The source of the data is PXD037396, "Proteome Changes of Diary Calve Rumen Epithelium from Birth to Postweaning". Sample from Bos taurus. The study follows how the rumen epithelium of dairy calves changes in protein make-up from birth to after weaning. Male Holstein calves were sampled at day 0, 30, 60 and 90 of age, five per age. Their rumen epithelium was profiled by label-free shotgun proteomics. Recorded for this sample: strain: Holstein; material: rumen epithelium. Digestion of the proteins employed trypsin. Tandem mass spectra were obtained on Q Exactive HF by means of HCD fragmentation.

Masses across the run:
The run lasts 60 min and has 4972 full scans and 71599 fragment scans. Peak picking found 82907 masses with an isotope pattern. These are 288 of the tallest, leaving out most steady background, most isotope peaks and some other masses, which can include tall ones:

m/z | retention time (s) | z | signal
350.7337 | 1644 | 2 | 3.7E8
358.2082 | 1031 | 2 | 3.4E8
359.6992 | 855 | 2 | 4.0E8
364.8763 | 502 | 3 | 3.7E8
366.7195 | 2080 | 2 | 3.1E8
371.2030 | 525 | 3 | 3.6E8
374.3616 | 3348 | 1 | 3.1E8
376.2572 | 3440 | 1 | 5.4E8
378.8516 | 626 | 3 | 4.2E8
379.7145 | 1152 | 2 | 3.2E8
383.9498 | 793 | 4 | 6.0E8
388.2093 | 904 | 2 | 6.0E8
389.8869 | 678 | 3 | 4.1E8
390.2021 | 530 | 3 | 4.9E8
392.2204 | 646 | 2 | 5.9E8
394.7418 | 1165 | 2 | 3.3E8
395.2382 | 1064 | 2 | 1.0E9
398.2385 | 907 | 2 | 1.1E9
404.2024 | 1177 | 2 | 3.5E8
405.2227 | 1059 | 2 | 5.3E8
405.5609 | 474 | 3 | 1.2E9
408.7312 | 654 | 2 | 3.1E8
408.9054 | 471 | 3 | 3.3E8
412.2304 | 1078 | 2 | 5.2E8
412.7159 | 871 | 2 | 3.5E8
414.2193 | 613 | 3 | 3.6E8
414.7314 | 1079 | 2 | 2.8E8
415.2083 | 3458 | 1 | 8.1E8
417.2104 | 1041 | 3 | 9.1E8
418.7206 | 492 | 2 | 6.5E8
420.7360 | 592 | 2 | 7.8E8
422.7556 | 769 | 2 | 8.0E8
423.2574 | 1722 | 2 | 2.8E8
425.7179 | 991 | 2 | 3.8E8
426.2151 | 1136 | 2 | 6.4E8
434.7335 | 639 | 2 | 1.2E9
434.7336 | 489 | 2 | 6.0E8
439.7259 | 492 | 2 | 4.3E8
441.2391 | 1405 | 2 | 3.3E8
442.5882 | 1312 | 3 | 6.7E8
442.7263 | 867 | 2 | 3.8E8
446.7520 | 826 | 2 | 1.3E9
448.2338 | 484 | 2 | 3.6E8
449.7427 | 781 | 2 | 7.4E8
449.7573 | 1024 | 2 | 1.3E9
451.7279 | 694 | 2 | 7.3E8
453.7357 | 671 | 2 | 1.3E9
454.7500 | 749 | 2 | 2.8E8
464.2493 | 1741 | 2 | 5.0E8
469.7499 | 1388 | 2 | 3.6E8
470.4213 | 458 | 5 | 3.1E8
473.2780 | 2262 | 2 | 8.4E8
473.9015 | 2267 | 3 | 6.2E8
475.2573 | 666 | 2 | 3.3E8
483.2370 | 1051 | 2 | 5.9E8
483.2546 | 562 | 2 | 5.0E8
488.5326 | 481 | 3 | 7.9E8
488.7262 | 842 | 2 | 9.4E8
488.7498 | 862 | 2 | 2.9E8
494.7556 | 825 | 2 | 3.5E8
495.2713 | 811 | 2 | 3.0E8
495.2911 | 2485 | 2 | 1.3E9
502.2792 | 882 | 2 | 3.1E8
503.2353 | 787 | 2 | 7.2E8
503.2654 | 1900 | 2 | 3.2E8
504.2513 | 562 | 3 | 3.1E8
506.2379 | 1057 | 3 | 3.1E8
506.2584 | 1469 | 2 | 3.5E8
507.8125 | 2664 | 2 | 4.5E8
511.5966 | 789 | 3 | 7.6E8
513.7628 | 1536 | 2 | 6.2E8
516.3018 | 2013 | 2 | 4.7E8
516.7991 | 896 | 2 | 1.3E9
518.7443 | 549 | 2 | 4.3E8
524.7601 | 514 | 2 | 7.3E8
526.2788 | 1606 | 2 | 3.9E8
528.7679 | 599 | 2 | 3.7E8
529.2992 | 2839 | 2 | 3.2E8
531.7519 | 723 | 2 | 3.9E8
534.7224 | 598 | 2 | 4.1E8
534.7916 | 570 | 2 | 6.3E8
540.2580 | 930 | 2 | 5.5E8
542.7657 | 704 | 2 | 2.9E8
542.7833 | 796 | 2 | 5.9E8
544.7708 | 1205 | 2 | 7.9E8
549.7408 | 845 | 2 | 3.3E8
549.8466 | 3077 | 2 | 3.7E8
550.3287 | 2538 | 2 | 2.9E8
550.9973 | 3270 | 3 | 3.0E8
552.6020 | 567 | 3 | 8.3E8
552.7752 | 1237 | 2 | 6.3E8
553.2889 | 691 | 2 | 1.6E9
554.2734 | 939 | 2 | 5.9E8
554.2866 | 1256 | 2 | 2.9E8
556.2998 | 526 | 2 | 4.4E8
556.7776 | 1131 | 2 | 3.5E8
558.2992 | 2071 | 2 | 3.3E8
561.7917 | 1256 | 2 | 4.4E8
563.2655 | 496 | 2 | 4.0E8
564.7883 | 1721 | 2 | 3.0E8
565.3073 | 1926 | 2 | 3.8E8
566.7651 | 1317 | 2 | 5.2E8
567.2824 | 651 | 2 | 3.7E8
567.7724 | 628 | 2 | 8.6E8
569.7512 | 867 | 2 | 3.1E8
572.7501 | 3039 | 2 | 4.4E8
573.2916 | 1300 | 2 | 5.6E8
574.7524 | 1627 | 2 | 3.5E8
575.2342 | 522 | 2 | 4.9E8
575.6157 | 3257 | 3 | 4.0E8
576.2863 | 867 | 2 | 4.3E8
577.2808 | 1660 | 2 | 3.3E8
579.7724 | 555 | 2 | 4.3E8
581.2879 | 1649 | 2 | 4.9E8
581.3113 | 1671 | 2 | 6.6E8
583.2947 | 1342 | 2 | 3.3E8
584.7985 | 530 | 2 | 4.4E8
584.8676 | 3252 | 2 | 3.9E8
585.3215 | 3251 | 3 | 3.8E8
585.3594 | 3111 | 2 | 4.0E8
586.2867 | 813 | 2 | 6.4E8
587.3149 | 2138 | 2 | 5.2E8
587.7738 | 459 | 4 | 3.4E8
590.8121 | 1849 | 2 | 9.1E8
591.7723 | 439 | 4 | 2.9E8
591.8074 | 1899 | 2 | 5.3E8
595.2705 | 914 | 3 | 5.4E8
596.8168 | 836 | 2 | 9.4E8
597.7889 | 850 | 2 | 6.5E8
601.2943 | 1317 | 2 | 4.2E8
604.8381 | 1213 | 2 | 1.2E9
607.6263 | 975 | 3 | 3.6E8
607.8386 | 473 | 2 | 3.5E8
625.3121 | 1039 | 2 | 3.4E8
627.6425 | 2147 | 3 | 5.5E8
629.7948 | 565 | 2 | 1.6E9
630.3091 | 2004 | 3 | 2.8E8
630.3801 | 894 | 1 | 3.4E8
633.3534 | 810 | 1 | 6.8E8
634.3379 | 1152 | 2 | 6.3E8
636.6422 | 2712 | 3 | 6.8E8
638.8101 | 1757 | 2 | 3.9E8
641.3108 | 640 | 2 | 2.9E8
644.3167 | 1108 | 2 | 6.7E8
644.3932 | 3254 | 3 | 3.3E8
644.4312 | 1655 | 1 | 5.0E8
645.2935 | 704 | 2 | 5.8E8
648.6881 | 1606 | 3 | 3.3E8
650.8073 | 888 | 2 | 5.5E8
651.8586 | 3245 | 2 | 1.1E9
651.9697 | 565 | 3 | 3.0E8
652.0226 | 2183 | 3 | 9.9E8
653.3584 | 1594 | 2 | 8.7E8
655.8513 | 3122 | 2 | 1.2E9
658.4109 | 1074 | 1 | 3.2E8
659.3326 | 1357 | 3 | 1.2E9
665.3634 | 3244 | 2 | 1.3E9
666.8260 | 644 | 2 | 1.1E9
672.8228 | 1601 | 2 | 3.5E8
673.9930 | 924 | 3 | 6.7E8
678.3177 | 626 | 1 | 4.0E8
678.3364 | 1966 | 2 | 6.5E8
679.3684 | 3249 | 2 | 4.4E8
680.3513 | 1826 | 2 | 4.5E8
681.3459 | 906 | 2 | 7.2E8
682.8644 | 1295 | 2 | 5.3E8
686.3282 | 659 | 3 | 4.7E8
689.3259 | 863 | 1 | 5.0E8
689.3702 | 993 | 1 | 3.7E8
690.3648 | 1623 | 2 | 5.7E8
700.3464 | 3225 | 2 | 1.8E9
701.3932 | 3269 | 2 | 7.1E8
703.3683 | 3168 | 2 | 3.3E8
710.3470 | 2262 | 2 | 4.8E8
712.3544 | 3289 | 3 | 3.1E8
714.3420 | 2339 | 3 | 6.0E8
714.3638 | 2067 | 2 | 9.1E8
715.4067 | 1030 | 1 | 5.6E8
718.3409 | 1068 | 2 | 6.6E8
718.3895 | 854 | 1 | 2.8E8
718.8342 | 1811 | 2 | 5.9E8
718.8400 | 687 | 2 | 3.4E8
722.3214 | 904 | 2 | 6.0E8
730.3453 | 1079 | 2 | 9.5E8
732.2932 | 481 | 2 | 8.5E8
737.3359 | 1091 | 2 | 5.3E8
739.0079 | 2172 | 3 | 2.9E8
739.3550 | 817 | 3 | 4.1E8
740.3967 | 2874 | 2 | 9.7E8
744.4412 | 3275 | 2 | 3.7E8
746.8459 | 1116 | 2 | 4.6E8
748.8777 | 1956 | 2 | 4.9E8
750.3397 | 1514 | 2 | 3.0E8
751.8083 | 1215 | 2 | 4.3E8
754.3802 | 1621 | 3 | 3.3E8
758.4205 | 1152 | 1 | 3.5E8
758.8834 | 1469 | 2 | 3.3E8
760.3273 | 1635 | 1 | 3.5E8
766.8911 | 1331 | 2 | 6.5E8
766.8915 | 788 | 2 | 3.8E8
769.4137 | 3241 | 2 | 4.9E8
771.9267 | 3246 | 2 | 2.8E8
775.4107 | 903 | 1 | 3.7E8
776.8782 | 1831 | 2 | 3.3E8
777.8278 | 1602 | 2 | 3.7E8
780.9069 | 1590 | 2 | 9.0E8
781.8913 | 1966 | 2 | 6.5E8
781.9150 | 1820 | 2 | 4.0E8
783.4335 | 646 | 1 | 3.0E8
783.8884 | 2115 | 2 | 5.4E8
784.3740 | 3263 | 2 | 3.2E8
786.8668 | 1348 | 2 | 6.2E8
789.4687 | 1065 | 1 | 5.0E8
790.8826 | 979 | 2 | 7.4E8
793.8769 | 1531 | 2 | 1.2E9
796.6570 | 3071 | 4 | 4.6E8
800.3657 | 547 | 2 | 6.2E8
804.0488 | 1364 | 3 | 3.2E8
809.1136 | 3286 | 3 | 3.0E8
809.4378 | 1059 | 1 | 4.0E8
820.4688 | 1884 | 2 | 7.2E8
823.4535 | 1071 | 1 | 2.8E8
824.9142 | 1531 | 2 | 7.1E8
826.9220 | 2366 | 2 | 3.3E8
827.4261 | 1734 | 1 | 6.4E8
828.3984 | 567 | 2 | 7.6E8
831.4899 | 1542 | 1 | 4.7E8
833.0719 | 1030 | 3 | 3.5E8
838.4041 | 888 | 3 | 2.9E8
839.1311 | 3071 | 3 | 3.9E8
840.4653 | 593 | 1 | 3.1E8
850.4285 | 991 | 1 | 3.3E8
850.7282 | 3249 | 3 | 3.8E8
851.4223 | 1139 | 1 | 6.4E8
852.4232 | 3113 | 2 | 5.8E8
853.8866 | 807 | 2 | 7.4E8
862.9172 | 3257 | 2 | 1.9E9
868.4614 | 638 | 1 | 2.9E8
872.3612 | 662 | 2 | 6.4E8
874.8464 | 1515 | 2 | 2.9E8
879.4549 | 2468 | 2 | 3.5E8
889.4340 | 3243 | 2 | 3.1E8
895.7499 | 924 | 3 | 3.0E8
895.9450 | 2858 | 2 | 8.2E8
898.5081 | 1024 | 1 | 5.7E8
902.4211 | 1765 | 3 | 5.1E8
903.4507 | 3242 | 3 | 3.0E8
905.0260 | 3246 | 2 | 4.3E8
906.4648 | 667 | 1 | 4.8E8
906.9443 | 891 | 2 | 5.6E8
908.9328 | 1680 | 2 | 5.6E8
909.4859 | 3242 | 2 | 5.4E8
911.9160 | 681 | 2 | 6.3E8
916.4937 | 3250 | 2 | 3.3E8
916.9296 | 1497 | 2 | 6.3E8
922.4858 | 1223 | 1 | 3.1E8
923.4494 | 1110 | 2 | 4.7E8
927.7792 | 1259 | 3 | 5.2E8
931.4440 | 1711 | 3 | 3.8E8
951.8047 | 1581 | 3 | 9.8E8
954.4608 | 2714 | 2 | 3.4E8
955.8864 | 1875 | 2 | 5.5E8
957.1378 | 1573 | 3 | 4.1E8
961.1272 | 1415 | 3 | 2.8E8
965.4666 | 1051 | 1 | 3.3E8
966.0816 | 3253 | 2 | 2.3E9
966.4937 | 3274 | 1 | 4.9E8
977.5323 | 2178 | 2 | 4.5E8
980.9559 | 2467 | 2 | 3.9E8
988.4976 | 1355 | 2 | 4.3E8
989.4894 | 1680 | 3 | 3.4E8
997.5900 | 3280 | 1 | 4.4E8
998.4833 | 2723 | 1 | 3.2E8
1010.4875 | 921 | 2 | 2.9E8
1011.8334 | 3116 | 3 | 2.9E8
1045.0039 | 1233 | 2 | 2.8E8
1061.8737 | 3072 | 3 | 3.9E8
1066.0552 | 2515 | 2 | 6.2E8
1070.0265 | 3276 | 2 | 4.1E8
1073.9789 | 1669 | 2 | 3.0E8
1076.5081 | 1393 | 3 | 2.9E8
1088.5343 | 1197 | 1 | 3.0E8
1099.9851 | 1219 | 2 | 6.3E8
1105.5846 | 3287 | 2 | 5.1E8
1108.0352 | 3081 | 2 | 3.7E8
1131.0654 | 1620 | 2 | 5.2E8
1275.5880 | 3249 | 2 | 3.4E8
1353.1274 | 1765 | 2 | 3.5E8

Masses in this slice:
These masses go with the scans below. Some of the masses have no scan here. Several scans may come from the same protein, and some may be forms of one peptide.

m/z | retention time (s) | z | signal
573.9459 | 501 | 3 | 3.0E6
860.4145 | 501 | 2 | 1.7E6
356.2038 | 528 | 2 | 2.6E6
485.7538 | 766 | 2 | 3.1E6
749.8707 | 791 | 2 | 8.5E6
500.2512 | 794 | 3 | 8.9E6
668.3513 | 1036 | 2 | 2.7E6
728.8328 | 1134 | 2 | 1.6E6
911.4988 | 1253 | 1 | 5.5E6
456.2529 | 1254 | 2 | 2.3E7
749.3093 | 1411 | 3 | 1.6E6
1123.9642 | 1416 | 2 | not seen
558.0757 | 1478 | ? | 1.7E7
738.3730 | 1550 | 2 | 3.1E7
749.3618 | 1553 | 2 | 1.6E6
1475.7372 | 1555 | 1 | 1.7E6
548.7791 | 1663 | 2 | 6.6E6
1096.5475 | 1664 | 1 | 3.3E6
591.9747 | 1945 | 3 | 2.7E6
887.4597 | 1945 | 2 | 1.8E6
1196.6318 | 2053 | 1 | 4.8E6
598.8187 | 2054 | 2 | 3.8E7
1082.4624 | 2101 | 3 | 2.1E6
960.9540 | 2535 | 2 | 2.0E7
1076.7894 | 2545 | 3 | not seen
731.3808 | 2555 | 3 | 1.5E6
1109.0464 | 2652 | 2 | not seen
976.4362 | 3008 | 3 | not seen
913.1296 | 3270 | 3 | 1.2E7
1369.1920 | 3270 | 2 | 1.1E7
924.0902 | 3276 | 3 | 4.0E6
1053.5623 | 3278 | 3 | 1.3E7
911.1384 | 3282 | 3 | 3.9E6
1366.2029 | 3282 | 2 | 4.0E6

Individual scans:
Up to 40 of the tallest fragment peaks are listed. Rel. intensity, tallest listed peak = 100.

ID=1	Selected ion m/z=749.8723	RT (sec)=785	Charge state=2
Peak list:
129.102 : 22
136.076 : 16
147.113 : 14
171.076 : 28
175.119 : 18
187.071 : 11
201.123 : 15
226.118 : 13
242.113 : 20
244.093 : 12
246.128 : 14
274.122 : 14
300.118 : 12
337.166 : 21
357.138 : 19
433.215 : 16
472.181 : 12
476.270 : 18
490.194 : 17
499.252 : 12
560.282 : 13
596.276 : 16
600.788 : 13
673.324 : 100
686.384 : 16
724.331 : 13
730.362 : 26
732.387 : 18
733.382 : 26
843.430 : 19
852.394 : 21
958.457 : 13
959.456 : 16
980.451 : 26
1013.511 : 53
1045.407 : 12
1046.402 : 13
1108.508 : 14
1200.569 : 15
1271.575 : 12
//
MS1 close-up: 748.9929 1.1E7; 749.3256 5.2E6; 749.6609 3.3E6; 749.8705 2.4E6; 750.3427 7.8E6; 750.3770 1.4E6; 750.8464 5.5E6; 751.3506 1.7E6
Peak labels:
* 129.10 = y1-H2O
* 147.11 = y1
* 244.09 = b3
* 730.36 = y6
* 1013.51 = y9
Best candidate: GGENKPSVPEEEVK 0.90

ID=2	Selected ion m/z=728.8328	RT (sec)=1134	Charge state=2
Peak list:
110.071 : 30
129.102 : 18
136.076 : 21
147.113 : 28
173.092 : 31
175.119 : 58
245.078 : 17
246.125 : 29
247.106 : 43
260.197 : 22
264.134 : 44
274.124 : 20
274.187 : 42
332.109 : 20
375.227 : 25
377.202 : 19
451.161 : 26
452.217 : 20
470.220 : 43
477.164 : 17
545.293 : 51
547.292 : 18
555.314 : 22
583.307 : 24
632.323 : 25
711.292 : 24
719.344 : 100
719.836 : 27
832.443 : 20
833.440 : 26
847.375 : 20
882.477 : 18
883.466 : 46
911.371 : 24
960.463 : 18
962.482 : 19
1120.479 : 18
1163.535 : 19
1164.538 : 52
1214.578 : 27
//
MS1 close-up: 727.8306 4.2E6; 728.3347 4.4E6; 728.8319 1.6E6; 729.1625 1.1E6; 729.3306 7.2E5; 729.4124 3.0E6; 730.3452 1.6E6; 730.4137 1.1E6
Peak labels: none
Best candidate: unknown
Part of the spectrum fits: QYSDELSSPATEK, charge 2, m/z 727.83; its peaks: y1 147.11, y3 377.20, y5 545.29, y6 632.32, y8 832.44, y11 1163.54

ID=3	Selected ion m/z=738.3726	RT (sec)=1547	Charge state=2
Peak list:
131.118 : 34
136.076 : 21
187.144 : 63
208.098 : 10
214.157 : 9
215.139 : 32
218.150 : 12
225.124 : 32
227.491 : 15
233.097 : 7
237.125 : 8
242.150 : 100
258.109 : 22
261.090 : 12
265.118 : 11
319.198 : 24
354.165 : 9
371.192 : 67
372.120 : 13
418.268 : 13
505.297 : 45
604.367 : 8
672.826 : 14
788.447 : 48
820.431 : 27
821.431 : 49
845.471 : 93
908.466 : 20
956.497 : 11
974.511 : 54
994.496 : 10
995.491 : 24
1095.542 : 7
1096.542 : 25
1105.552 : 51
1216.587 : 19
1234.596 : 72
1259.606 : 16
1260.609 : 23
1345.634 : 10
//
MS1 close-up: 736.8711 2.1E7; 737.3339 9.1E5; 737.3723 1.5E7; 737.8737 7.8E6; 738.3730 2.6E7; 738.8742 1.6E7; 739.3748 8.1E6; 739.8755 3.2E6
Peak labels:
* 214.16 = a2
* 218.15 = y2
* 225.12 = b2-NH3
* 233.10 = internal EM-CO
* 242.15 = b2
* 258.11 = internal QE
* 261.09 = internal EM
* 319.20 = y3
* 354.17 = b3-NH3
* 371.19 = b3
* 418.27 = y4
* 505.30 = y5
* 604.37 = y6
* 672.83 = y13-H2O²⁺
* 788.45 = y8
* 845.47 = y9
* 956.50 = y10-H2O
* 974.51 = y10
* 1105.55 = y11
* 1216.59 = y12-H2O
* 1234.60 = y12
* 1345.63 = y13-NH3
Best candidate: LQEMEGPSVSVTAK 0.99

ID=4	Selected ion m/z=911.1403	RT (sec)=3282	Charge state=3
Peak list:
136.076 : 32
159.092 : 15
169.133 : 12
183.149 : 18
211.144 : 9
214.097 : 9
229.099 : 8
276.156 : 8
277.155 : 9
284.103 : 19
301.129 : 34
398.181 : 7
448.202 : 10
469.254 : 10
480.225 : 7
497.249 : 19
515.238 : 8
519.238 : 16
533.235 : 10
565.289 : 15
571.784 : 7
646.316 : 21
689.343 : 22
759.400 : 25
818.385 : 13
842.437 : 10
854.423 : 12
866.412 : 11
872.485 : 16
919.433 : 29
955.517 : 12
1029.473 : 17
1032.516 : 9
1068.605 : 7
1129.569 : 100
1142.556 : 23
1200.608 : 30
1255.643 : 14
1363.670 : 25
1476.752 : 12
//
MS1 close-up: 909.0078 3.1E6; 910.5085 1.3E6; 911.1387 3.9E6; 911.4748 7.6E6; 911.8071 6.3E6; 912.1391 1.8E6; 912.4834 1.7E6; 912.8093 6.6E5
Peak labels:
* 136.08 = Imm-Y
* 159.09 = Imm-W
* 183.15 = internal PL-CO
* 211.14 = internal PL
* 276.16 = y2
* 277.16 = internal YL
* 284.10 = b2-NH3
* 301.13 = b2
* 398.18 = b3
* 448.20 = y4
* 469.25 = a4
* 480.23 = b4-NH3
* 497.25 = b4
* 519.24 = y5
* 533.24 = internal PGASGY
* 565.29 = y11²⁺
* 689.34 = y7
* 818.39 = y8
* 866.41 = b9
* 919.43 = y9
* 1029.47 = b10
* 1032.52 = y10
* 1129.57 = y11
* 1142.56 = b11
* 1200.61 = y12
* 1255.64 = b12
* 1363.67 = y13
* 1476.75 = y14
Best candidate: WNPVPGASGYLILYAPLTEGLAGDEK 0.99

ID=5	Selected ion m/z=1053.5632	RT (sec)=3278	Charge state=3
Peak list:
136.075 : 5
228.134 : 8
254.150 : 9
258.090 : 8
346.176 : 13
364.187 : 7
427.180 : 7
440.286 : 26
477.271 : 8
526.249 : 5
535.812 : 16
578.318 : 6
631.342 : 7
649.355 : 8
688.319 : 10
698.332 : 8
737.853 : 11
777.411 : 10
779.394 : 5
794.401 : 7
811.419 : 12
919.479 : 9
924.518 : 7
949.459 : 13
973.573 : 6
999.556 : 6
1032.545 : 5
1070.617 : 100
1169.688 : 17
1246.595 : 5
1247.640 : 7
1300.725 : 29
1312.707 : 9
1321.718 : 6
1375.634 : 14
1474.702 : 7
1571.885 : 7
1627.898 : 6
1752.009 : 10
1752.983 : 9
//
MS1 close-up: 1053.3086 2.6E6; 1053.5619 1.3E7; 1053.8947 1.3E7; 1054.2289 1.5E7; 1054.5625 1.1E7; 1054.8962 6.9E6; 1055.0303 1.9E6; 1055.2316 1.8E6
Peak labels:
* 136.08 = Imm-Y
* 254.15 = internal VPG
* 346.18 = b3-H2O
* 364.19 = b3
* 427.18 = internal PAEE
* 477.27 = b4
* 526.25 = internal PAEEV
* 535.81 = y10²⁺
* 578.32 = b5
* 631.34 = b6-H2O
* 649.36 = b6
* 777.41 = b7
* 949.46 = b9
* 973.57 = y9
* 1070.62 = y10
* 1169.69 = y11
* 1246.60 = b12
* 1300.73 = y12
* 1375.63 = b13
* 1474.70 = b14
* 1571.89 = y15
Best candidate: VTYLTAQGDPAEEVLGTIMVPGSQNTLLLK 0.90

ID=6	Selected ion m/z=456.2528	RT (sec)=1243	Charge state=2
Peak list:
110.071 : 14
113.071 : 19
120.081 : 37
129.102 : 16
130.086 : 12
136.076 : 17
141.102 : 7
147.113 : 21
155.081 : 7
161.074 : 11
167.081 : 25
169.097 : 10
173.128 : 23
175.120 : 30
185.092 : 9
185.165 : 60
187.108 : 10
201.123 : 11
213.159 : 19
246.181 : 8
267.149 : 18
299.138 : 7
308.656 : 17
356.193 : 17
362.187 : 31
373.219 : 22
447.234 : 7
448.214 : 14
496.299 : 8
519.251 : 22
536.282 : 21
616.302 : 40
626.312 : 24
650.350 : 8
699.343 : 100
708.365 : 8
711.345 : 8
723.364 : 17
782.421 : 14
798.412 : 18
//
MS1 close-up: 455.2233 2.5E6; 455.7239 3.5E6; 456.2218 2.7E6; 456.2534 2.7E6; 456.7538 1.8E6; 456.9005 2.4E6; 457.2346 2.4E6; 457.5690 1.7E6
Peak labels:
* 136.08 = Imm-Y
* 175.12 = y1
* 185.17 = a2
* 213.16 = b2
* 356.19 = y3-NH3
* 373.22 = y3
* 519.25 = y4-NH3
* 536.28 = y4
* 699.34 = y5
* 798.41 = y6
Best candidate: IVYYPTR 0.99

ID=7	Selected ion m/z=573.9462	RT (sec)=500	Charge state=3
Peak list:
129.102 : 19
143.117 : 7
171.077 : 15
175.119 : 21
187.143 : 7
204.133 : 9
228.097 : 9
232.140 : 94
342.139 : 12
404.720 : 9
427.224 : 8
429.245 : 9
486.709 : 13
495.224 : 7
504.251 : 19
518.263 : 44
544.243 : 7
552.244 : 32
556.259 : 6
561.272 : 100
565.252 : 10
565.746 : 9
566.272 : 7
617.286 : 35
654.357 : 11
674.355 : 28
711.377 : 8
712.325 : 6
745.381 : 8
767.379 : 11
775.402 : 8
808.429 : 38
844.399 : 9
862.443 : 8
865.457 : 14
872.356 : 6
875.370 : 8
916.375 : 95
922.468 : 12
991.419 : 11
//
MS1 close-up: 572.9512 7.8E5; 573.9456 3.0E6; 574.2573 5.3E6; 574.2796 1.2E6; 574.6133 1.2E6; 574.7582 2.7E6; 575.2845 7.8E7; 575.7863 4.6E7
Peak labels:
* 175.12 = y1
* 504.25 = y5
* 544.24 = y6-NH3
* 561.27 = y6
* 674.36 = y7
* 712.33 = b6-NH3
* 775.40 = y8
* 862.44 = y9
Best candidate: QDTQKQESTLGGGTNR 0.90

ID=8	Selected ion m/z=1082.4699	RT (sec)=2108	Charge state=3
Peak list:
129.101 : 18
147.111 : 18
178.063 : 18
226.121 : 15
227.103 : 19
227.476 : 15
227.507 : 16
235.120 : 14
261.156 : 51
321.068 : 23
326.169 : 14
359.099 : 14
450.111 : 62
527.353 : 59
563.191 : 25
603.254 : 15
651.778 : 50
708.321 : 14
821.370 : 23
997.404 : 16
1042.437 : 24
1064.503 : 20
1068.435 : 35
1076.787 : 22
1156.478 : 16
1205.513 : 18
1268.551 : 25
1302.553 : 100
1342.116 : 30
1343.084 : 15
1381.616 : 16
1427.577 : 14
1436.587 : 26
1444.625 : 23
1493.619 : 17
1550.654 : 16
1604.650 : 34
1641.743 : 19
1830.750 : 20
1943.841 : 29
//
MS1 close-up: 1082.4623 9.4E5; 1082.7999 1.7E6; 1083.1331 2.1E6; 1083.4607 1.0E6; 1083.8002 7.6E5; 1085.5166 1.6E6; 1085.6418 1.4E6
Peak labels:
* 129.10 = y1-H2O
* 147.11 = y1
* 227.10 = internal PE
* 235.12 = internal PH
* 261.16 = y2
* 321.07 = b2
* 450.11 = b3
* 563.19 = b4
* 603.25 = y10²⁺
* 651.78 = y11²⁺
* 708.32 = y12²⁺
* 821.37 = y14²⁺
* 997.40 = y8
* 1068.44 = y9
* 1076.79 = precursor-NH3³⁺
* 1205.51 = y10
* 1302.55 = y11
* 1342.12 = y23²⁺
* 1427.58 = b12-NH3
* 1436.59 = b24²⁺
* 1444.63 = b12
* 1604.65 = b13
* 1641.74 = y14
* 1830.75 = b15
* 1943.84 = b16
Best candidate: C[+57.0215]C[+57.0215]ELPALRDEEAC[+57.0215]PELPHAC[+57.0215]SC[+57.0215]SEINK 0.99

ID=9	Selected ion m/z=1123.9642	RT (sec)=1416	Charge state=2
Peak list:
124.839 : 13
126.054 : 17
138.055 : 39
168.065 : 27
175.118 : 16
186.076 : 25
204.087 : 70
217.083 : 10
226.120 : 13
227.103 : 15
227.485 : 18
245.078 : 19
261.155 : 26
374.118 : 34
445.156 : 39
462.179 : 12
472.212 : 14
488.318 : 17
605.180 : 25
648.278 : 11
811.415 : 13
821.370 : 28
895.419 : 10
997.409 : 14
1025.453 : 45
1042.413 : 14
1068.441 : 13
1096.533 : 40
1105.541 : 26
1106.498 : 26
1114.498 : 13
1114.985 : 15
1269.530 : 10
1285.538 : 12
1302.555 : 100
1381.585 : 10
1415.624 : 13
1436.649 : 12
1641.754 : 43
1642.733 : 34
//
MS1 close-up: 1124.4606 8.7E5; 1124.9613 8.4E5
Peak labels:
* 217.08 = a2
* 245.08 = b2
* 261.16 = y2
* 374.12 = b3
* 445.16 = b4
* 605.18 = b5
* 821.37 = y14²⁺
* 997.41 = y8
* 1068.44 = y9
* 1285.54 = y11-NH3
* 1302.56 = y11
* 1415.62 = y12
* 1641.75 = y14
Best candidate: DEEAC[+57.0215]PELPHAC[+57.0215]SC[+57.0215]SEINK at M+1 0.99

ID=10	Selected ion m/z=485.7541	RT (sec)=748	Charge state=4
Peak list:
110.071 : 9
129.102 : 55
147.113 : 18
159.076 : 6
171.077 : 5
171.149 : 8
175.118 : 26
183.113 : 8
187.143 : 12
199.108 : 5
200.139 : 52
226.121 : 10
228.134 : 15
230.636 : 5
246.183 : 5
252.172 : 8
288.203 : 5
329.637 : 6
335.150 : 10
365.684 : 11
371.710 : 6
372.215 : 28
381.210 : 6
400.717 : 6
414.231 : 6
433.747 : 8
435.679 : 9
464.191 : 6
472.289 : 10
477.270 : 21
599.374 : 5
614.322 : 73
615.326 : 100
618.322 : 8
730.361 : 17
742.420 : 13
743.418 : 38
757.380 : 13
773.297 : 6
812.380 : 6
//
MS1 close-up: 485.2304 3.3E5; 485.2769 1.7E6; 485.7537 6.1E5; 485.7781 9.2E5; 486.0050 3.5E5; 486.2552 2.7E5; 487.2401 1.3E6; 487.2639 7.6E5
Peak labels:
* 129.10 = y1-H2O
* 147.11 = y1
* 171.15 = a2
* 246.18 = y2
* 365.68 = y6²⁺
* 381.21 = y10³⁺
* 614.32 = y17³⁺
* 730.36 = y6
Best candidate: VVDKGGENKPSVPEEEVK 0.90

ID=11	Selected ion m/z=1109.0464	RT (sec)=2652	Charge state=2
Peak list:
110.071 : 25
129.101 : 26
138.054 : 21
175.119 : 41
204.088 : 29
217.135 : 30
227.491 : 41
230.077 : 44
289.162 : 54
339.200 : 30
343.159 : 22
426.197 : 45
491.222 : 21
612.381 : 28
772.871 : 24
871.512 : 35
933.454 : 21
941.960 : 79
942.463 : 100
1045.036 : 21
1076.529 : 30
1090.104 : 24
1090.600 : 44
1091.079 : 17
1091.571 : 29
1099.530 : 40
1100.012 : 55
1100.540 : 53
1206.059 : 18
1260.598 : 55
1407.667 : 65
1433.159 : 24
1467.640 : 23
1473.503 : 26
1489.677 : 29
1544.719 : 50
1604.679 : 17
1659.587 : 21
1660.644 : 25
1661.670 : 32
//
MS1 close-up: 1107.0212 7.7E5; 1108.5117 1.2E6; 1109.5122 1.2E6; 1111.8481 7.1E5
Peak labels:
* 110.07 = Imm-H
* 175.12 = y1
* 230.08 = internal GGD
* 339.20 = internal PLQ
* 612.38 = y5
* 772.87 = y14²⁺
* 871.51 = y8
* 933.45 = y17-NH3²⁺
* 941.96 = y17²⁺
* 942.46 = y17²⁺ isotope
* 1099.53 = precursor-H2O²⁺
* 1260.60 = y12
* 1407.67 = y13
* 1544.72 = y14
Best candidate: FSVPLQHFC[+57.0215]GGDASTPIQVR at M+1 0.90

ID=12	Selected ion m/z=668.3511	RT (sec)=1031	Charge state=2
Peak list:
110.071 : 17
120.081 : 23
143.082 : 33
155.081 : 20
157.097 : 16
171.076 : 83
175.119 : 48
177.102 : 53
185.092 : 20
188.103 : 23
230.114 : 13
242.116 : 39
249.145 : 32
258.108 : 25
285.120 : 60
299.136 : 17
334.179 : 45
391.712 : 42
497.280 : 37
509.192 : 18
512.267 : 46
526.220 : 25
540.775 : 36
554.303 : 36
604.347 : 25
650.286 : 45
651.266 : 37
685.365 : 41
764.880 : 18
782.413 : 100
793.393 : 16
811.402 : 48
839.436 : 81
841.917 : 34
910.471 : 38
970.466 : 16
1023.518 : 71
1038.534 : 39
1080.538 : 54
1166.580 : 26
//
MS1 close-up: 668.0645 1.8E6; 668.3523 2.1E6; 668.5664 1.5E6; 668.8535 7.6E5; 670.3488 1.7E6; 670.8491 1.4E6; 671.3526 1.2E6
Peak labels:
* 143.08 = b2
* 155.08 = internal GP
* 157.10 = internal P[+15.9949]A-CO
* 171.08 = internal GP[+15.9949]
* 175.12 = y1
* 185.09 = internal P[+15.9949]A
* 242.12 = internal GP[+15.9949]A
* 285.12 = internal GGP[+15.9949]G
* 299.14 = internal GP[+15.9949]AG
* 391.71 = y8²⁺
* 497.28 = b6
* 512.27 = y11²⁺
* 540.78 = y12²⁺
* 554.30 = b7
* 685.37 = y7
* 782.41 = y8
* 839.44 = y9
* 910.47 = y10
* 1023.52 = y11
* 1080.54 = y12
Best candidate: AALGP[+15.9949]AGPP[+15.9949]GGP[+15.9949]GLR 0.75

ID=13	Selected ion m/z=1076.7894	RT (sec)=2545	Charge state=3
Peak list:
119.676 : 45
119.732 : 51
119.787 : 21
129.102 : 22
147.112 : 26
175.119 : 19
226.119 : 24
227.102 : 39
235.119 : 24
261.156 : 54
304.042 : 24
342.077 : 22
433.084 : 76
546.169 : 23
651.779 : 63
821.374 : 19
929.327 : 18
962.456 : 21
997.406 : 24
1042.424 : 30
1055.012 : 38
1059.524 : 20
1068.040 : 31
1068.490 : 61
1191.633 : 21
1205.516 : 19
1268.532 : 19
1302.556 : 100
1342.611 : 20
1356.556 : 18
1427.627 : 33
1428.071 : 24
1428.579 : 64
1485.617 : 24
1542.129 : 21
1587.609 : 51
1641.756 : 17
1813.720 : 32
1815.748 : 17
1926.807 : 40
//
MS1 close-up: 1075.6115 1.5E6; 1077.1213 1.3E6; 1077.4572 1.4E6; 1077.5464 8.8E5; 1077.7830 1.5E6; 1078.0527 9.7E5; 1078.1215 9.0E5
Peak labels:
* 129.10 = y1-H2O
* 147.11 = y1
* 227.10 = internal PE
* 235.12 = internal PH
* 261.16 = y2
* 304.04 = b2
* 433.08 = b3
* 546.17 = b4
* 651.78 = y11²⁺
* 821.37 = y14²⁺
* 997.41 = y8
* 1205.52 = y10
* 1302.56 = y11
* 1356.56 = b11
* 1428.07 = b24²⁺
* 1428.58 = b24²⁺ isotope
* 1587.61 = b13
* 1641.76 = y14
* 1813.72 = b15
* 1926.81 = b16
Best candidate: C[+39.9949]C[+57.0215]ELPALRDEEAC[+57.0215]PELPHAC[+57.0215]SC[+57.0215]SEINK 0.40

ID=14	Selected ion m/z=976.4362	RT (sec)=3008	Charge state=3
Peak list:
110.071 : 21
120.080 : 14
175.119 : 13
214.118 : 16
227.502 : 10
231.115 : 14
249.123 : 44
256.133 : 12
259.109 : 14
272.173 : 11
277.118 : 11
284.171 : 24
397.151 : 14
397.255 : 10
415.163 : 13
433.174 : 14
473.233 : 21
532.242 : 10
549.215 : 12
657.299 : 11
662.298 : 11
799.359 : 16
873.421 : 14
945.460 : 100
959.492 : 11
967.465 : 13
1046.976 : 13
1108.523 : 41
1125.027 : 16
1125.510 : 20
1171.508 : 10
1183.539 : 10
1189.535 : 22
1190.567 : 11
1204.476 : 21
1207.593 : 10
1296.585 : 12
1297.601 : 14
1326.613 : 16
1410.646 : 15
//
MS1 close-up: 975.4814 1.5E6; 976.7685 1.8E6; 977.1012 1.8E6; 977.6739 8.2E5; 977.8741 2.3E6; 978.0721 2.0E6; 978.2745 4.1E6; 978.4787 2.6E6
Peak labels:
* 110.07 = Imm-H
* 120.08 = Imm-F
* 214.12 = internal NV
* 249.12 = a2
* 259.11 = b2-H2O
* 277.12 = b2
* 284.17 = y2
* 397.26 = y3
* 433.17 = b4-H2O
* 473.23 = y7²⁺
* 532.24 = b5-H2O
* 549.22 = internal PC[+57.0215]YQ
* 662.30 = internal PC[+57.0215]YQL
* 799.36 = internal PC[+57.0215]YQLH
* 945.46 = y7
* 1046.98 = y17²⁺
* 1108.52 = y8
* 1189.54 = y20²⁺
* 1190.57 = y9-NH3
* 1204.48 = b11
* 1207.59 = y9
Best candidate: EFSSVEGVSMEPGTFNVYPC[+57.0215]YQLHK with a sodium ion in place of a proton (+21.982 Da) (unlocalised) 0.40

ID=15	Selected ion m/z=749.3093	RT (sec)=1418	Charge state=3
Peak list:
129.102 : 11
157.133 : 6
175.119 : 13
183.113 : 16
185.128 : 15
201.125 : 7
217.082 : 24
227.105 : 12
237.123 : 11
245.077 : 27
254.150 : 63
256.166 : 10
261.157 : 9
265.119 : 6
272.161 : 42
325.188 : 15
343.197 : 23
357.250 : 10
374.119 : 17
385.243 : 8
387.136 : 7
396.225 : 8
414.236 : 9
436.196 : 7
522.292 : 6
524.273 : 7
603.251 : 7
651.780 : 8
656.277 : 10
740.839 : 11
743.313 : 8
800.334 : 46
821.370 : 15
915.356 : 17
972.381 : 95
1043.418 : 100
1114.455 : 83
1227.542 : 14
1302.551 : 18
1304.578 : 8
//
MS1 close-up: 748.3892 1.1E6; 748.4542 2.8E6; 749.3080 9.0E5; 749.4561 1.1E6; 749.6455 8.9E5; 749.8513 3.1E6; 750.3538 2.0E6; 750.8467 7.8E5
Compared with scan 8, the neutral mass is about 999.48 Da lighter. The peaks in common include scan 8's y2, y10²⁺, y11, y11²⁺ and y14²⁺.
Peak labels:
* 129.10 = y1-H2O
* 217.08 = a2
* 245.08 = b2
* 261.16 = y2
* 374.12 = b3
* 603.25 = y10²⁺
* 651.78 = y11²⁺
* 743.31 = precursor-H2O³⁺
* 821.37 = y14²⁺
* 1302.55 = y11
Best candidate: DEEAC[+57.0215]PELPHAC[+57.0215]SC[+57.0215]SEINK 0.90
Likely also present: LSALAAGDGSGYTC[+57.0215]R, charge 2, m/z 749.85; its peaks: y1 175.12, b2 201.13, b3 272.16, b4 385.24, y3 436.20, y5 656.28, y7 800.33, y8 915.36, y9 972.38, y10 1043.42, y11 1114.46, y12 1227.54

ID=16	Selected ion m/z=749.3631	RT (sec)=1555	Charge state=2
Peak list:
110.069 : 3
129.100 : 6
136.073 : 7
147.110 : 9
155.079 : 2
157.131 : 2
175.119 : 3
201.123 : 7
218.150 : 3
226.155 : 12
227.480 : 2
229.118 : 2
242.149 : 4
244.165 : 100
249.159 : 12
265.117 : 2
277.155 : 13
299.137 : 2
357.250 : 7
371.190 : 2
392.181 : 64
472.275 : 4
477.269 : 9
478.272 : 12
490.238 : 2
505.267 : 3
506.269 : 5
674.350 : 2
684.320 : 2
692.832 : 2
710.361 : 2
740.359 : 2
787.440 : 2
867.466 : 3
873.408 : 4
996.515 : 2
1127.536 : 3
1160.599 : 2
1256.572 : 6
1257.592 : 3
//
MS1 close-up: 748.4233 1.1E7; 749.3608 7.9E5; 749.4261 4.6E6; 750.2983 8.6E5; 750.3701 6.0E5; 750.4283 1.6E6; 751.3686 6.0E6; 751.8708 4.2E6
Peak labels:
* 147.11 = y1
* 201.12 = y2-NH3
* 218.15 = y2
* 242.15 = b2
* 371.19 = b3
* 490.24 = y10-NH3²⁺
* 684.32 = y13-NH3²⁺
* 692.83 = y13²⁺
* 740.36 = precursor-H2O²⁺
* 996.52 = y10
* 1127.54 = y11
* 1256.57 = y12
Best candidate: LQEMEGPSVSVTAK plus a sodium ion in place of a proton (+21.982 Da), site not determined 0.40

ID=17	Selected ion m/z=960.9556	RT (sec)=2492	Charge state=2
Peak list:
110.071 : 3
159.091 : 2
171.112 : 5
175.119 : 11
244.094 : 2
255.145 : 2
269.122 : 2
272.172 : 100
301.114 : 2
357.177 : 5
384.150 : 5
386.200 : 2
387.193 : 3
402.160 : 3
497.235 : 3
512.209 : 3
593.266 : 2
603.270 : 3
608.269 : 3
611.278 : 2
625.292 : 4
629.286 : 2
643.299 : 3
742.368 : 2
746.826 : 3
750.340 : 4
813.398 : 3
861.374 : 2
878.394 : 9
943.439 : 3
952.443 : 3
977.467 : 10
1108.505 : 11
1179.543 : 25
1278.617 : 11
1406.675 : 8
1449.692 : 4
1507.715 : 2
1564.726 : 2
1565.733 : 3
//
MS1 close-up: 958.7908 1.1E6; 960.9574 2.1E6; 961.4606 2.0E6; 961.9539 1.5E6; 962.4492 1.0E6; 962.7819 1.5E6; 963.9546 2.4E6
Peak labels:
* 171.11 = b2
* 175.12 = y1
* 244.09 = internal GAD
* 255.15 = y2-NH3
* 272.17 = y2
* 301.11 = internal GADG
* 357.18 = b4
* 386.20 = internal GTQV
* 387.19 = y3
* 402.16 = internal DGTQ
* 497.24 = b6-H2O
* 603.27 = y5
* 625.29 = b7-H2O
* 643.30 = b7
* 742.37 = b8
* 750.34 = y6
* 813.40 = b9
* 861.37 = y7-NH3
* 878.39 = y7
* 952.44 = precursor-NH3²⁺
* 977.47 = y8
* 1108.51 = y9
* 1179.54 = y10
* 1278.62 = y11
* 1406.68 = y12
* 1507.72 = y13
* 1564.73 = y14
* 1565.73 = y14 isotope
Best candidate: IGADGTQVAMVQFTDDPR 0.99

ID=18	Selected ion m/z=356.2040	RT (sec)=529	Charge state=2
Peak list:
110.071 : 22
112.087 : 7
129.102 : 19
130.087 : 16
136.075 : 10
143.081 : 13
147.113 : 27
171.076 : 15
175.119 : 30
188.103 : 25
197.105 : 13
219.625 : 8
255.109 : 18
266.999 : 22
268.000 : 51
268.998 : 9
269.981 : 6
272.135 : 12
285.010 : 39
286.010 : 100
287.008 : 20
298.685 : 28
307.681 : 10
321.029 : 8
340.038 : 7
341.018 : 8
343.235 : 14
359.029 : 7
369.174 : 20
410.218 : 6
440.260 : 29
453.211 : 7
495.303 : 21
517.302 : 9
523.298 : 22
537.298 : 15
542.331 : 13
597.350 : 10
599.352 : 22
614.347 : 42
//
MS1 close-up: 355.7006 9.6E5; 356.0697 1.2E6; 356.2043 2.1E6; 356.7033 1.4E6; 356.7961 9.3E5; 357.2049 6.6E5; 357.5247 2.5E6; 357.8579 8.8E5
Peak labels:
* 129.10 = y1-H2O
* 130.09 = y1-NH3
* 147.11 = y1
* 307.68 = y6²⁺
* 343.24 = y3
* 369.17 = b4
* 517.30 = y5
* 614.35 = y6
Best candidate: PPSSPVK 0.95

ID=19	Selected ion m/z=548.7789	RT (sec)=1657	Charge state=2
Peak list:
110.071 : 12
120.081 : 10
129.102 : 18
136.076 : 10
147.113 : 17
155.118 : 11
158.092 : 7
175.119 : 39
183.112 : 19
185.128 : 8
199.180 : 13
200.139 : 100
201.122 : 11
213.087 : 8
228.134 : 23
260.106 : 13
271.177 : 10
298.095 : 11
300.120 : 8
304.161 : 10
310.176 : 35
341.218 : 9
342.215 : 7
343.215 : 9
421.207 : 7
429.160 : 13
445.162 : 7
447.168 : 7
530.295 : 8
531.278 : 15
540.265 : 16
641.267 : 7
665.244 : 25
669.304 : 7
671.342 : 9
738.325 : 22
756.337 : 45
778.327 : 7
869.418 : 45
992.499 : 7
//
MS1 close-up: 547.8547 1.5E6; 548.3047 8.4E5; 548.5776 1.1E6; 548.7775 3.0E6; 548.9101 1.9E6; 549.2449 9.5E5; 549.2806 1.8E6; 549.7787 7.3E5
Peak labels:
* 129.10 = y1-H2O
* 136.08 = Imm-Y
* 147.11 = y1
* 183.11 = internal LS-H2O
* 200.14 = a2
* 201.12 = internal LS
* 228.13 = b2
* 310.18 = y2
* 341.22 = b3
* 421.21 = y3-H2O
* 447.17 = internal SETE
* 540.27 = y4
* 669.30 = y5
* 738.33 = y6-H2O
* 756.34 = y6
* 869.42 = y7
Best candidate: NLLSETEYK 0.99

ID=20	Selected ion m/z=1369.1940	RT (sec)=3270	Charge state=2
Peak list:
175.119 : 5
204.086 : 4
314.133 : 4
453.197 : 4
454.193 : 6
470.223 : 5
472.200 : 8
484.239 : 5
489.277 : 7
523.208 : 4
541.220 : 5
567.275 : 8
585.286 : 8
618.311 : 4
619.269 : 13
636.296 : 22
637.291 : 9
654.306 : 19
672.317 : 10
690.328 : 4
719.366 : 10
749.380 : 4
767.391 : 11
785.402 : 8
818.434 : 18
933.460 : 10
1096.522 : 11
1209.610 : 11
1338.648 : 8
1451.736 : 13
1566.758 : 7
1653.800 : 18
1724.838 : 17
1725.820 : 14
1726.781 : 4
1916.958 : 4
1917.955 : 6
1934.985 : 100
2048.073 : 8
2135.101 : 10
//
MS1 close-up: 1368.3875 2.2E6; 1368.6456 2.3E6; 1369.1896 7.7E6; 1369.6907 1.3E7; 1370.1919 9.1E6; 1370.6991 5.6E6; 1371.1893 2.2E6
Peak labels:
* 175.12 = y1
* 472.20 = b5-H2O
* 484.24 = internal PIASD
* 489.28 = y4
* 585.29 = b6-H2O
* 618.31 = y5
* 672.32 = b7-H2O
* 690.33 = b7
* 719.37 = y6
* 785.40 = b8-H2O
* 818.43 = y7
* 933.46 = y8
* 1096.52 = y9
* 1209.61 = y10
* 1338.65 = y11
* 1451.74 = y12
* 1566.76 = y13
* 1653.80 = y14
* 1724.84 = y15
* 1916.96 = y17-H2O
* 1917.96 = y17-NH3
* 1934.99 = y17
* 2048.07 = y18
* 2135.10 = y19
Best candidate: GTETTLSLPIASDLELYDVTENSLR 0.99

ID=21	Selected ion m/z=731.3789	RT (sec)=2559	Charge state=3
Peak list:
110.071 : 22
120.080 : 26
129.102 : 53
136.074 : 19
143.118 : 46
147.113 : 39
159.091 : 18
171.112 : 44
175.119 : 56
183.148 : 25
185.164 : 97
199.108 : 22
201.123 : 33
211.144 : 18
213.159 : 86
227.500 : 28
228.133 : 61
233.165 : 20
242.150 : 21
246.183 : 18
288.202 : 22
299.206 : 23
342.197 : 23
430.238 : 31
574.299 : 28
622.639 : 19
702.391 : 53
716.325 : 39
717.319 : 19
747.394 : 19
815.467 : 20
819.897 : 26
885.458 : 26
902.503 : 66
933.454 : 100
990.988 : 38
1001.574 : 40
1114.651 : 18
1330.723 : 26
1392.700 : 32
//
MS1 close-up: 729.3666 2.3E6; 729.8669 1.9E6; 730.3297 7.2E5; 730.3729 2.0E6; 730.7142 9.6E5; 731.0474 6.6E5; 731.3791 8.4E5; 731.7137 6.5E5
Peak labels:
* 136.07 = Imm-Y
* 143.12 = a2
* 171.11 = b2
* 175.12 = y1
* 185.16 = internal LV-CO
* 201.12 = internal SI
* 213.16 = internal LV
* 228.13 = b3
* 430.24 = y4
* 702.39 = y7
* 747.39 = y14²⁺
* 815.47 = y8
* 885.46 = y9-NH3
* 902.50 = y9
* 933.45 = y18²⁺
* 1001.57 = y10
* 1114.65 = y11
* 1330.72 = y13
Best candidate: AVGVADADYSELVSIGSKPSAR 0.99

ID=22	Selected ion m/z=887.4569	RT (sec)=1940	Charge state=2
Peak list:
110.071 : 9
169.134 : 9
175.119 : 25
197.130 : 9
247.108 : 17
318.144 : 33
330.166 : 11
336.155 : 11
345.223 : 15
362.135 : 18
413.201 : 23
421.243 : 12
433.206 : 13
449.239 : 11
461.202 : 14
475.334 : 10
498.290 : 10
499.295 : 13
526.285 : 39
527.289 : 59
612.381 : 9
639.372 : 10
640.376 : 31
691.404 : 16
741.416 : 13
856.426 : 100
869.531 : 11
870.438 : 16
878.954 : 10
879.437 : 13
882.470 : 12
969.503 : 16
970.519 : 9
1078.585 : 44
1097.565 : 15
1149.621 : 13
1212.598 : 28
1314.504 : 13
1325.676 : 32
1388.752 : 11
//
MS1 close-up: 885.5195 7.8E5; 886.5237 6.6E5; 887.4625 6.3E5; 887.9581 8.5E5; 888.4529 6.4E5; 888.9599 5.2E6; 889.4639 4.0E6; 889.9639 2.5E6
Peak labels:
* 110.07 = Imm-H
* 175.12 = y1
* 247.11 = b2-H2O
* 318.14 = b3-H2O
* 336.16 = b3
* 421.24 = a4
* 449.24 = b4
* 856.43 = y8
* 878.95 = precursor-NH3²⁺
* 969.50 = y9
* 1097.57 = y10
* 1212.60 = y11
* 1325.68 = y12
Best candidate: YTAILN[+0.9840]QIPSHSSSVR 0.90

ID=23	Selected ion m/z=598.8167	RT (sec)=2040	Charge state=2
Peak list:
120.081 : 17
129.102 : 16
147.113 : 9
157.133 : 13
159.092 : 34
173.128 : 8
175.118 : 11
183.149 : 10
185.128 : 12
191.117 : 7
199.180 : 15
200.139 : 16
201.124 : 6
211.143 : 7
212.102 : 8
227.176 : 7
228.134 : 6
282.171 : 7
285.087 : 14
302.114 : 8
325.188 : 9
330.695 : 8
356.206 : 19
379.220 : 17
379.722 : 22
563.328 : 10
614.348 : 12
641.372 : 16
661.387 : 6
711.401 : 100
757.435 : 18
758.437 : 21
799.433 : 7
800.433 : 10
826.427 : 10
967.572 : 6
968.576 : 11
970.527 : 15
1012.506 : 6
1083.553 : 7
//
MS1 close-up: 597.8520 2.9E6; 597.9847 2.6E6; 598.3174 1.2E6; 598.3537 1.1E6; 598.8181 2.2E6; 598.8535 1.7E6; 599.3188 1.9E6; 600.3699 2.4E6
Peak labels:
* 129.10 = y1-H2O
* 147.11 = y1
* 157.13 = a2
* 159.09 = Imm-W
* 185.13 = b2
* 356.21 = y7²⁺
* 614.35 = y6
* 711.40 = y7
* 826.43 = y8
* 1012.51 = y9
* 1083.55 = y10
Best candidate: IAWDPPSSPVK 0.99

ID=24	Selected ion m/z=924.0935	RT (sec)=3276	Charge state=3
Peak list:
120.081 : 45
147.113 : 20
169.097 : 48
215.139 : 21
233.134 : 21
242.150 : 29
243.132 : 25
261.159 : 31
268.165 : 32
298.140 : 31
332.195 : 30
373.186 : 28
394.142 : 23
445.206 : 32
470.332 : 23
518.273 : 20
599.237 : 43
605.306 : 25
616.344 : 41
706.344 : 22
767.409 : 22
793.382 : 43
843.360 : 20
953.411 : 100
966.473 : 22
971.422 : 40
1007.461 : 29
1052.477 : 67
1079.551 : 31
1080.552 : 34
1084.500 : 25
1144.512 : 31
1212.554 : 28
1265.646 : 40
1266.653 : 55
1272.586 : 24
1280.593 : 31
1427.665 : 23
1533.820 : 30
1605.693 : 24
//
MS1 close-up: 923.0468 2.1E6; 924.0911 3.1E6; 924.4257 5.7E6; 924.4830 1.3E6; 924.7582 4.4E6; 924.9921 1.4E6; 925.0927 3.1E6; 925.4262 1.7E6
Peak labels:
* 120.08 = Imm-F
* 147.11 = y1
* 169.10 = internal AP
* 242.15 = internal QL
* 261.16 = y2
* 332.20 = y3
* 373.19 = internal PFQ
* 394.14 = internal MFD
* 518.27 = y4
* 599.24 = b7
* 605.31 = y5
* 706.34 = y6
* 793.38 = y7
* 843.36 = b9
* 953.41 = y8
* 971.42 = b10
* 1052.48 = y9
* 1084.50 = b11
* 1212.55 = b12
* 1280.59 = y11
* 1427.67 = y12
* 1605.69 = b15
Best candidate: GPN[+0.9840]GNSAPFQLQMFDIVC[+57.0215]STSWANK 0.70; alternatively GPNGN[+0.9840]SAPFQLQMFDIVC[+57.0215]STSWANK 0.20
Too few site-determining ions to place the modification firmly.

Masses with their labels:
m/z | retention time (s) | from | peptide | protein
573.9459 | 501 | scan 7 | QDTQKQESTLGGGTNR | COL14A1
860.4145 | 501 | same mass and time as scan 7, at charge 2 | QDTQKQESTLGGGTNR | COL14A1
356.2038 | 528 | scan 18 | PPSSPVK | COL14A1
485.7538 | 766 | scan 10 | VVDKGGENKPSVPEEEVK | COL14A1
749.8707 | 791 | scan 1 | GGENKPSVPEEEVK | COL14A1
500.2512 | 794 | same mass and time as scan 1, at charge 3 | GGENKPSVPEEEVK | COL14A1
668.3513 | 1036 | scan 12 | AALGP[+15.9949]AGPP[+15.9949]GGP[+15.9949]GLR (uncertain) | COL14A1, if the peptide is right
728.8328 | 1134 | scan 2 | unlabelled | -
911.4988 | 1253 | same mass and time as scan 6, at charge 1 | IVYYPTR | COL14A1
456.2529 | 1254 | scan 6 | IVYYPTR | COL14A1
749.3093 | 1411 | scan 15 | DEEAC[+57.0215]PELPHAC[+57.0215]SC[+57.0215]SEINK | COL14A1
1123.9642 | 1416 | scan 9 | DEEAC[+57.0215]PELPHAC[+57.0215]SC[+57.0215]SEINK at M+1 | COL14A1
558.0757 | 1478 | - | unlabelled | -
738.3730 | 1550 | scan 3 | LQEMEGPSVSVTAK | COL14A1
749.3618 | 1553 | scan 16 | LQEMEGPSVSVTAK with a sodium ion in place of a proton (+21.982 Da); the site is not settled (only a guess) | COL14A1, if the peptide is right
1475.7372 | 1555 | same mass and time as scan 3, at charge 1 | LQEMEGPSVSVTAK | COL14A1
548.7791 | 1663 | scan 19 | NLLSETEYK | COL14A1
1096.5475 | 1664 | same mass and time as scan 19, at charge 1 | NLLSETEYK | COL14A1
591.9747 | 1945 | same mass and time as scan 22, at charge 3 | YTAILN[+0.9840]QIPSHSSSVR | COL14A1
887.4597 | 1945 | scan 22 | YTAILN[+0.9840]QIPSHSSSVR | COL14A1
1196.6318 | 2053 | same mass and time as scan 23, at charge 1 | IAWDPPSSPVK | COL14A1
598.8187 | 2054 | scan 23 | IAWDPPSSPVK | COL14A1
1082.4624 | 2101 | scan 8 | C[+57.0215]C[+57.0215]ELPALRDEEAC[+57.0215]PELPHAC[+57.0215]SC[+57.0215]SEINK | COL14A1
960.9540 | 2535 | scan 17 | IGADGTQVAMVQFTDDPR | COL14A1
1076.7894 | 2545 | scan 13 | C[+39.9949]C[+57.0215]ELPALRDEEAC[+57.0215]PELPHAC[+57.0215]SC[+57.0215]SEINK (only a guess) | COL14A1, if the peptide is right
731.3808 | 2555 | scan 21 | AVGVADADYSELVSIGSKPSAR | COL14A1
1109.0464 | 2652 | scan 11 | FSVPLQHFC[+57.0215]GGDASTPIQVR at M+1 | CPNE1
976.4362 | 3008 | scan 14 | EFSSVEGVSMEPGTFNVYPC[+57.0215]YQLHK, carrying a sodium ion in place of a proton (+21.982 Da) at an undetermined site (only a guess) | COL14A1, if the peptide is right
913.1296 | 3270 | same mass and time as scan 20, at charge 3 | GTETTLSLPIASDLELYDVTENSLR | COL14A1
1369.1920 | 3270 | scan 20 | GTETTLSLPIASDLELYDVTENSLR | COL14A1
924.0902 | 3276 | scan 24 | GPN[+0.9840]GNSAPFQLQMFDIVC[+57.0215]STSWANK (site uncertain) | COL14A1
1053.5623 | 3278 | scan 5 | VTYLTAQGDPAEEVLGTIMVPGSQNTLLLK | COL14A1
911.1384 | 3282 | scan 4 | WNPVPGASGYLILYAPLTEGLAGDEK | COL14A1
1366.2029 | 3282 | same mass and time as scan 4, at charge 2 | WNPVPGASGYLILYAPLTEGLAGDEK | COL14A1

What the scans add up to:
- Scans 1, 3, 4, 5, 6, 7, 8, 9, 10, 15, 17, 18, 19, 20, 21, 22, 23 and 24: 17 peptides of Collagen alpha-1(XIV) chain (COL14A1, E1BA17). These scans cover residues 139-156, 393-399, 444-468, 471-496, 776-814, 856-866, 965-980, 1000-1013, 1074-1091, 1175-1196, 1414-1438, 1441-1467 and 1644-1659 of its 1789 residues. Scans 12, 13, 14 and 16 may belong here too.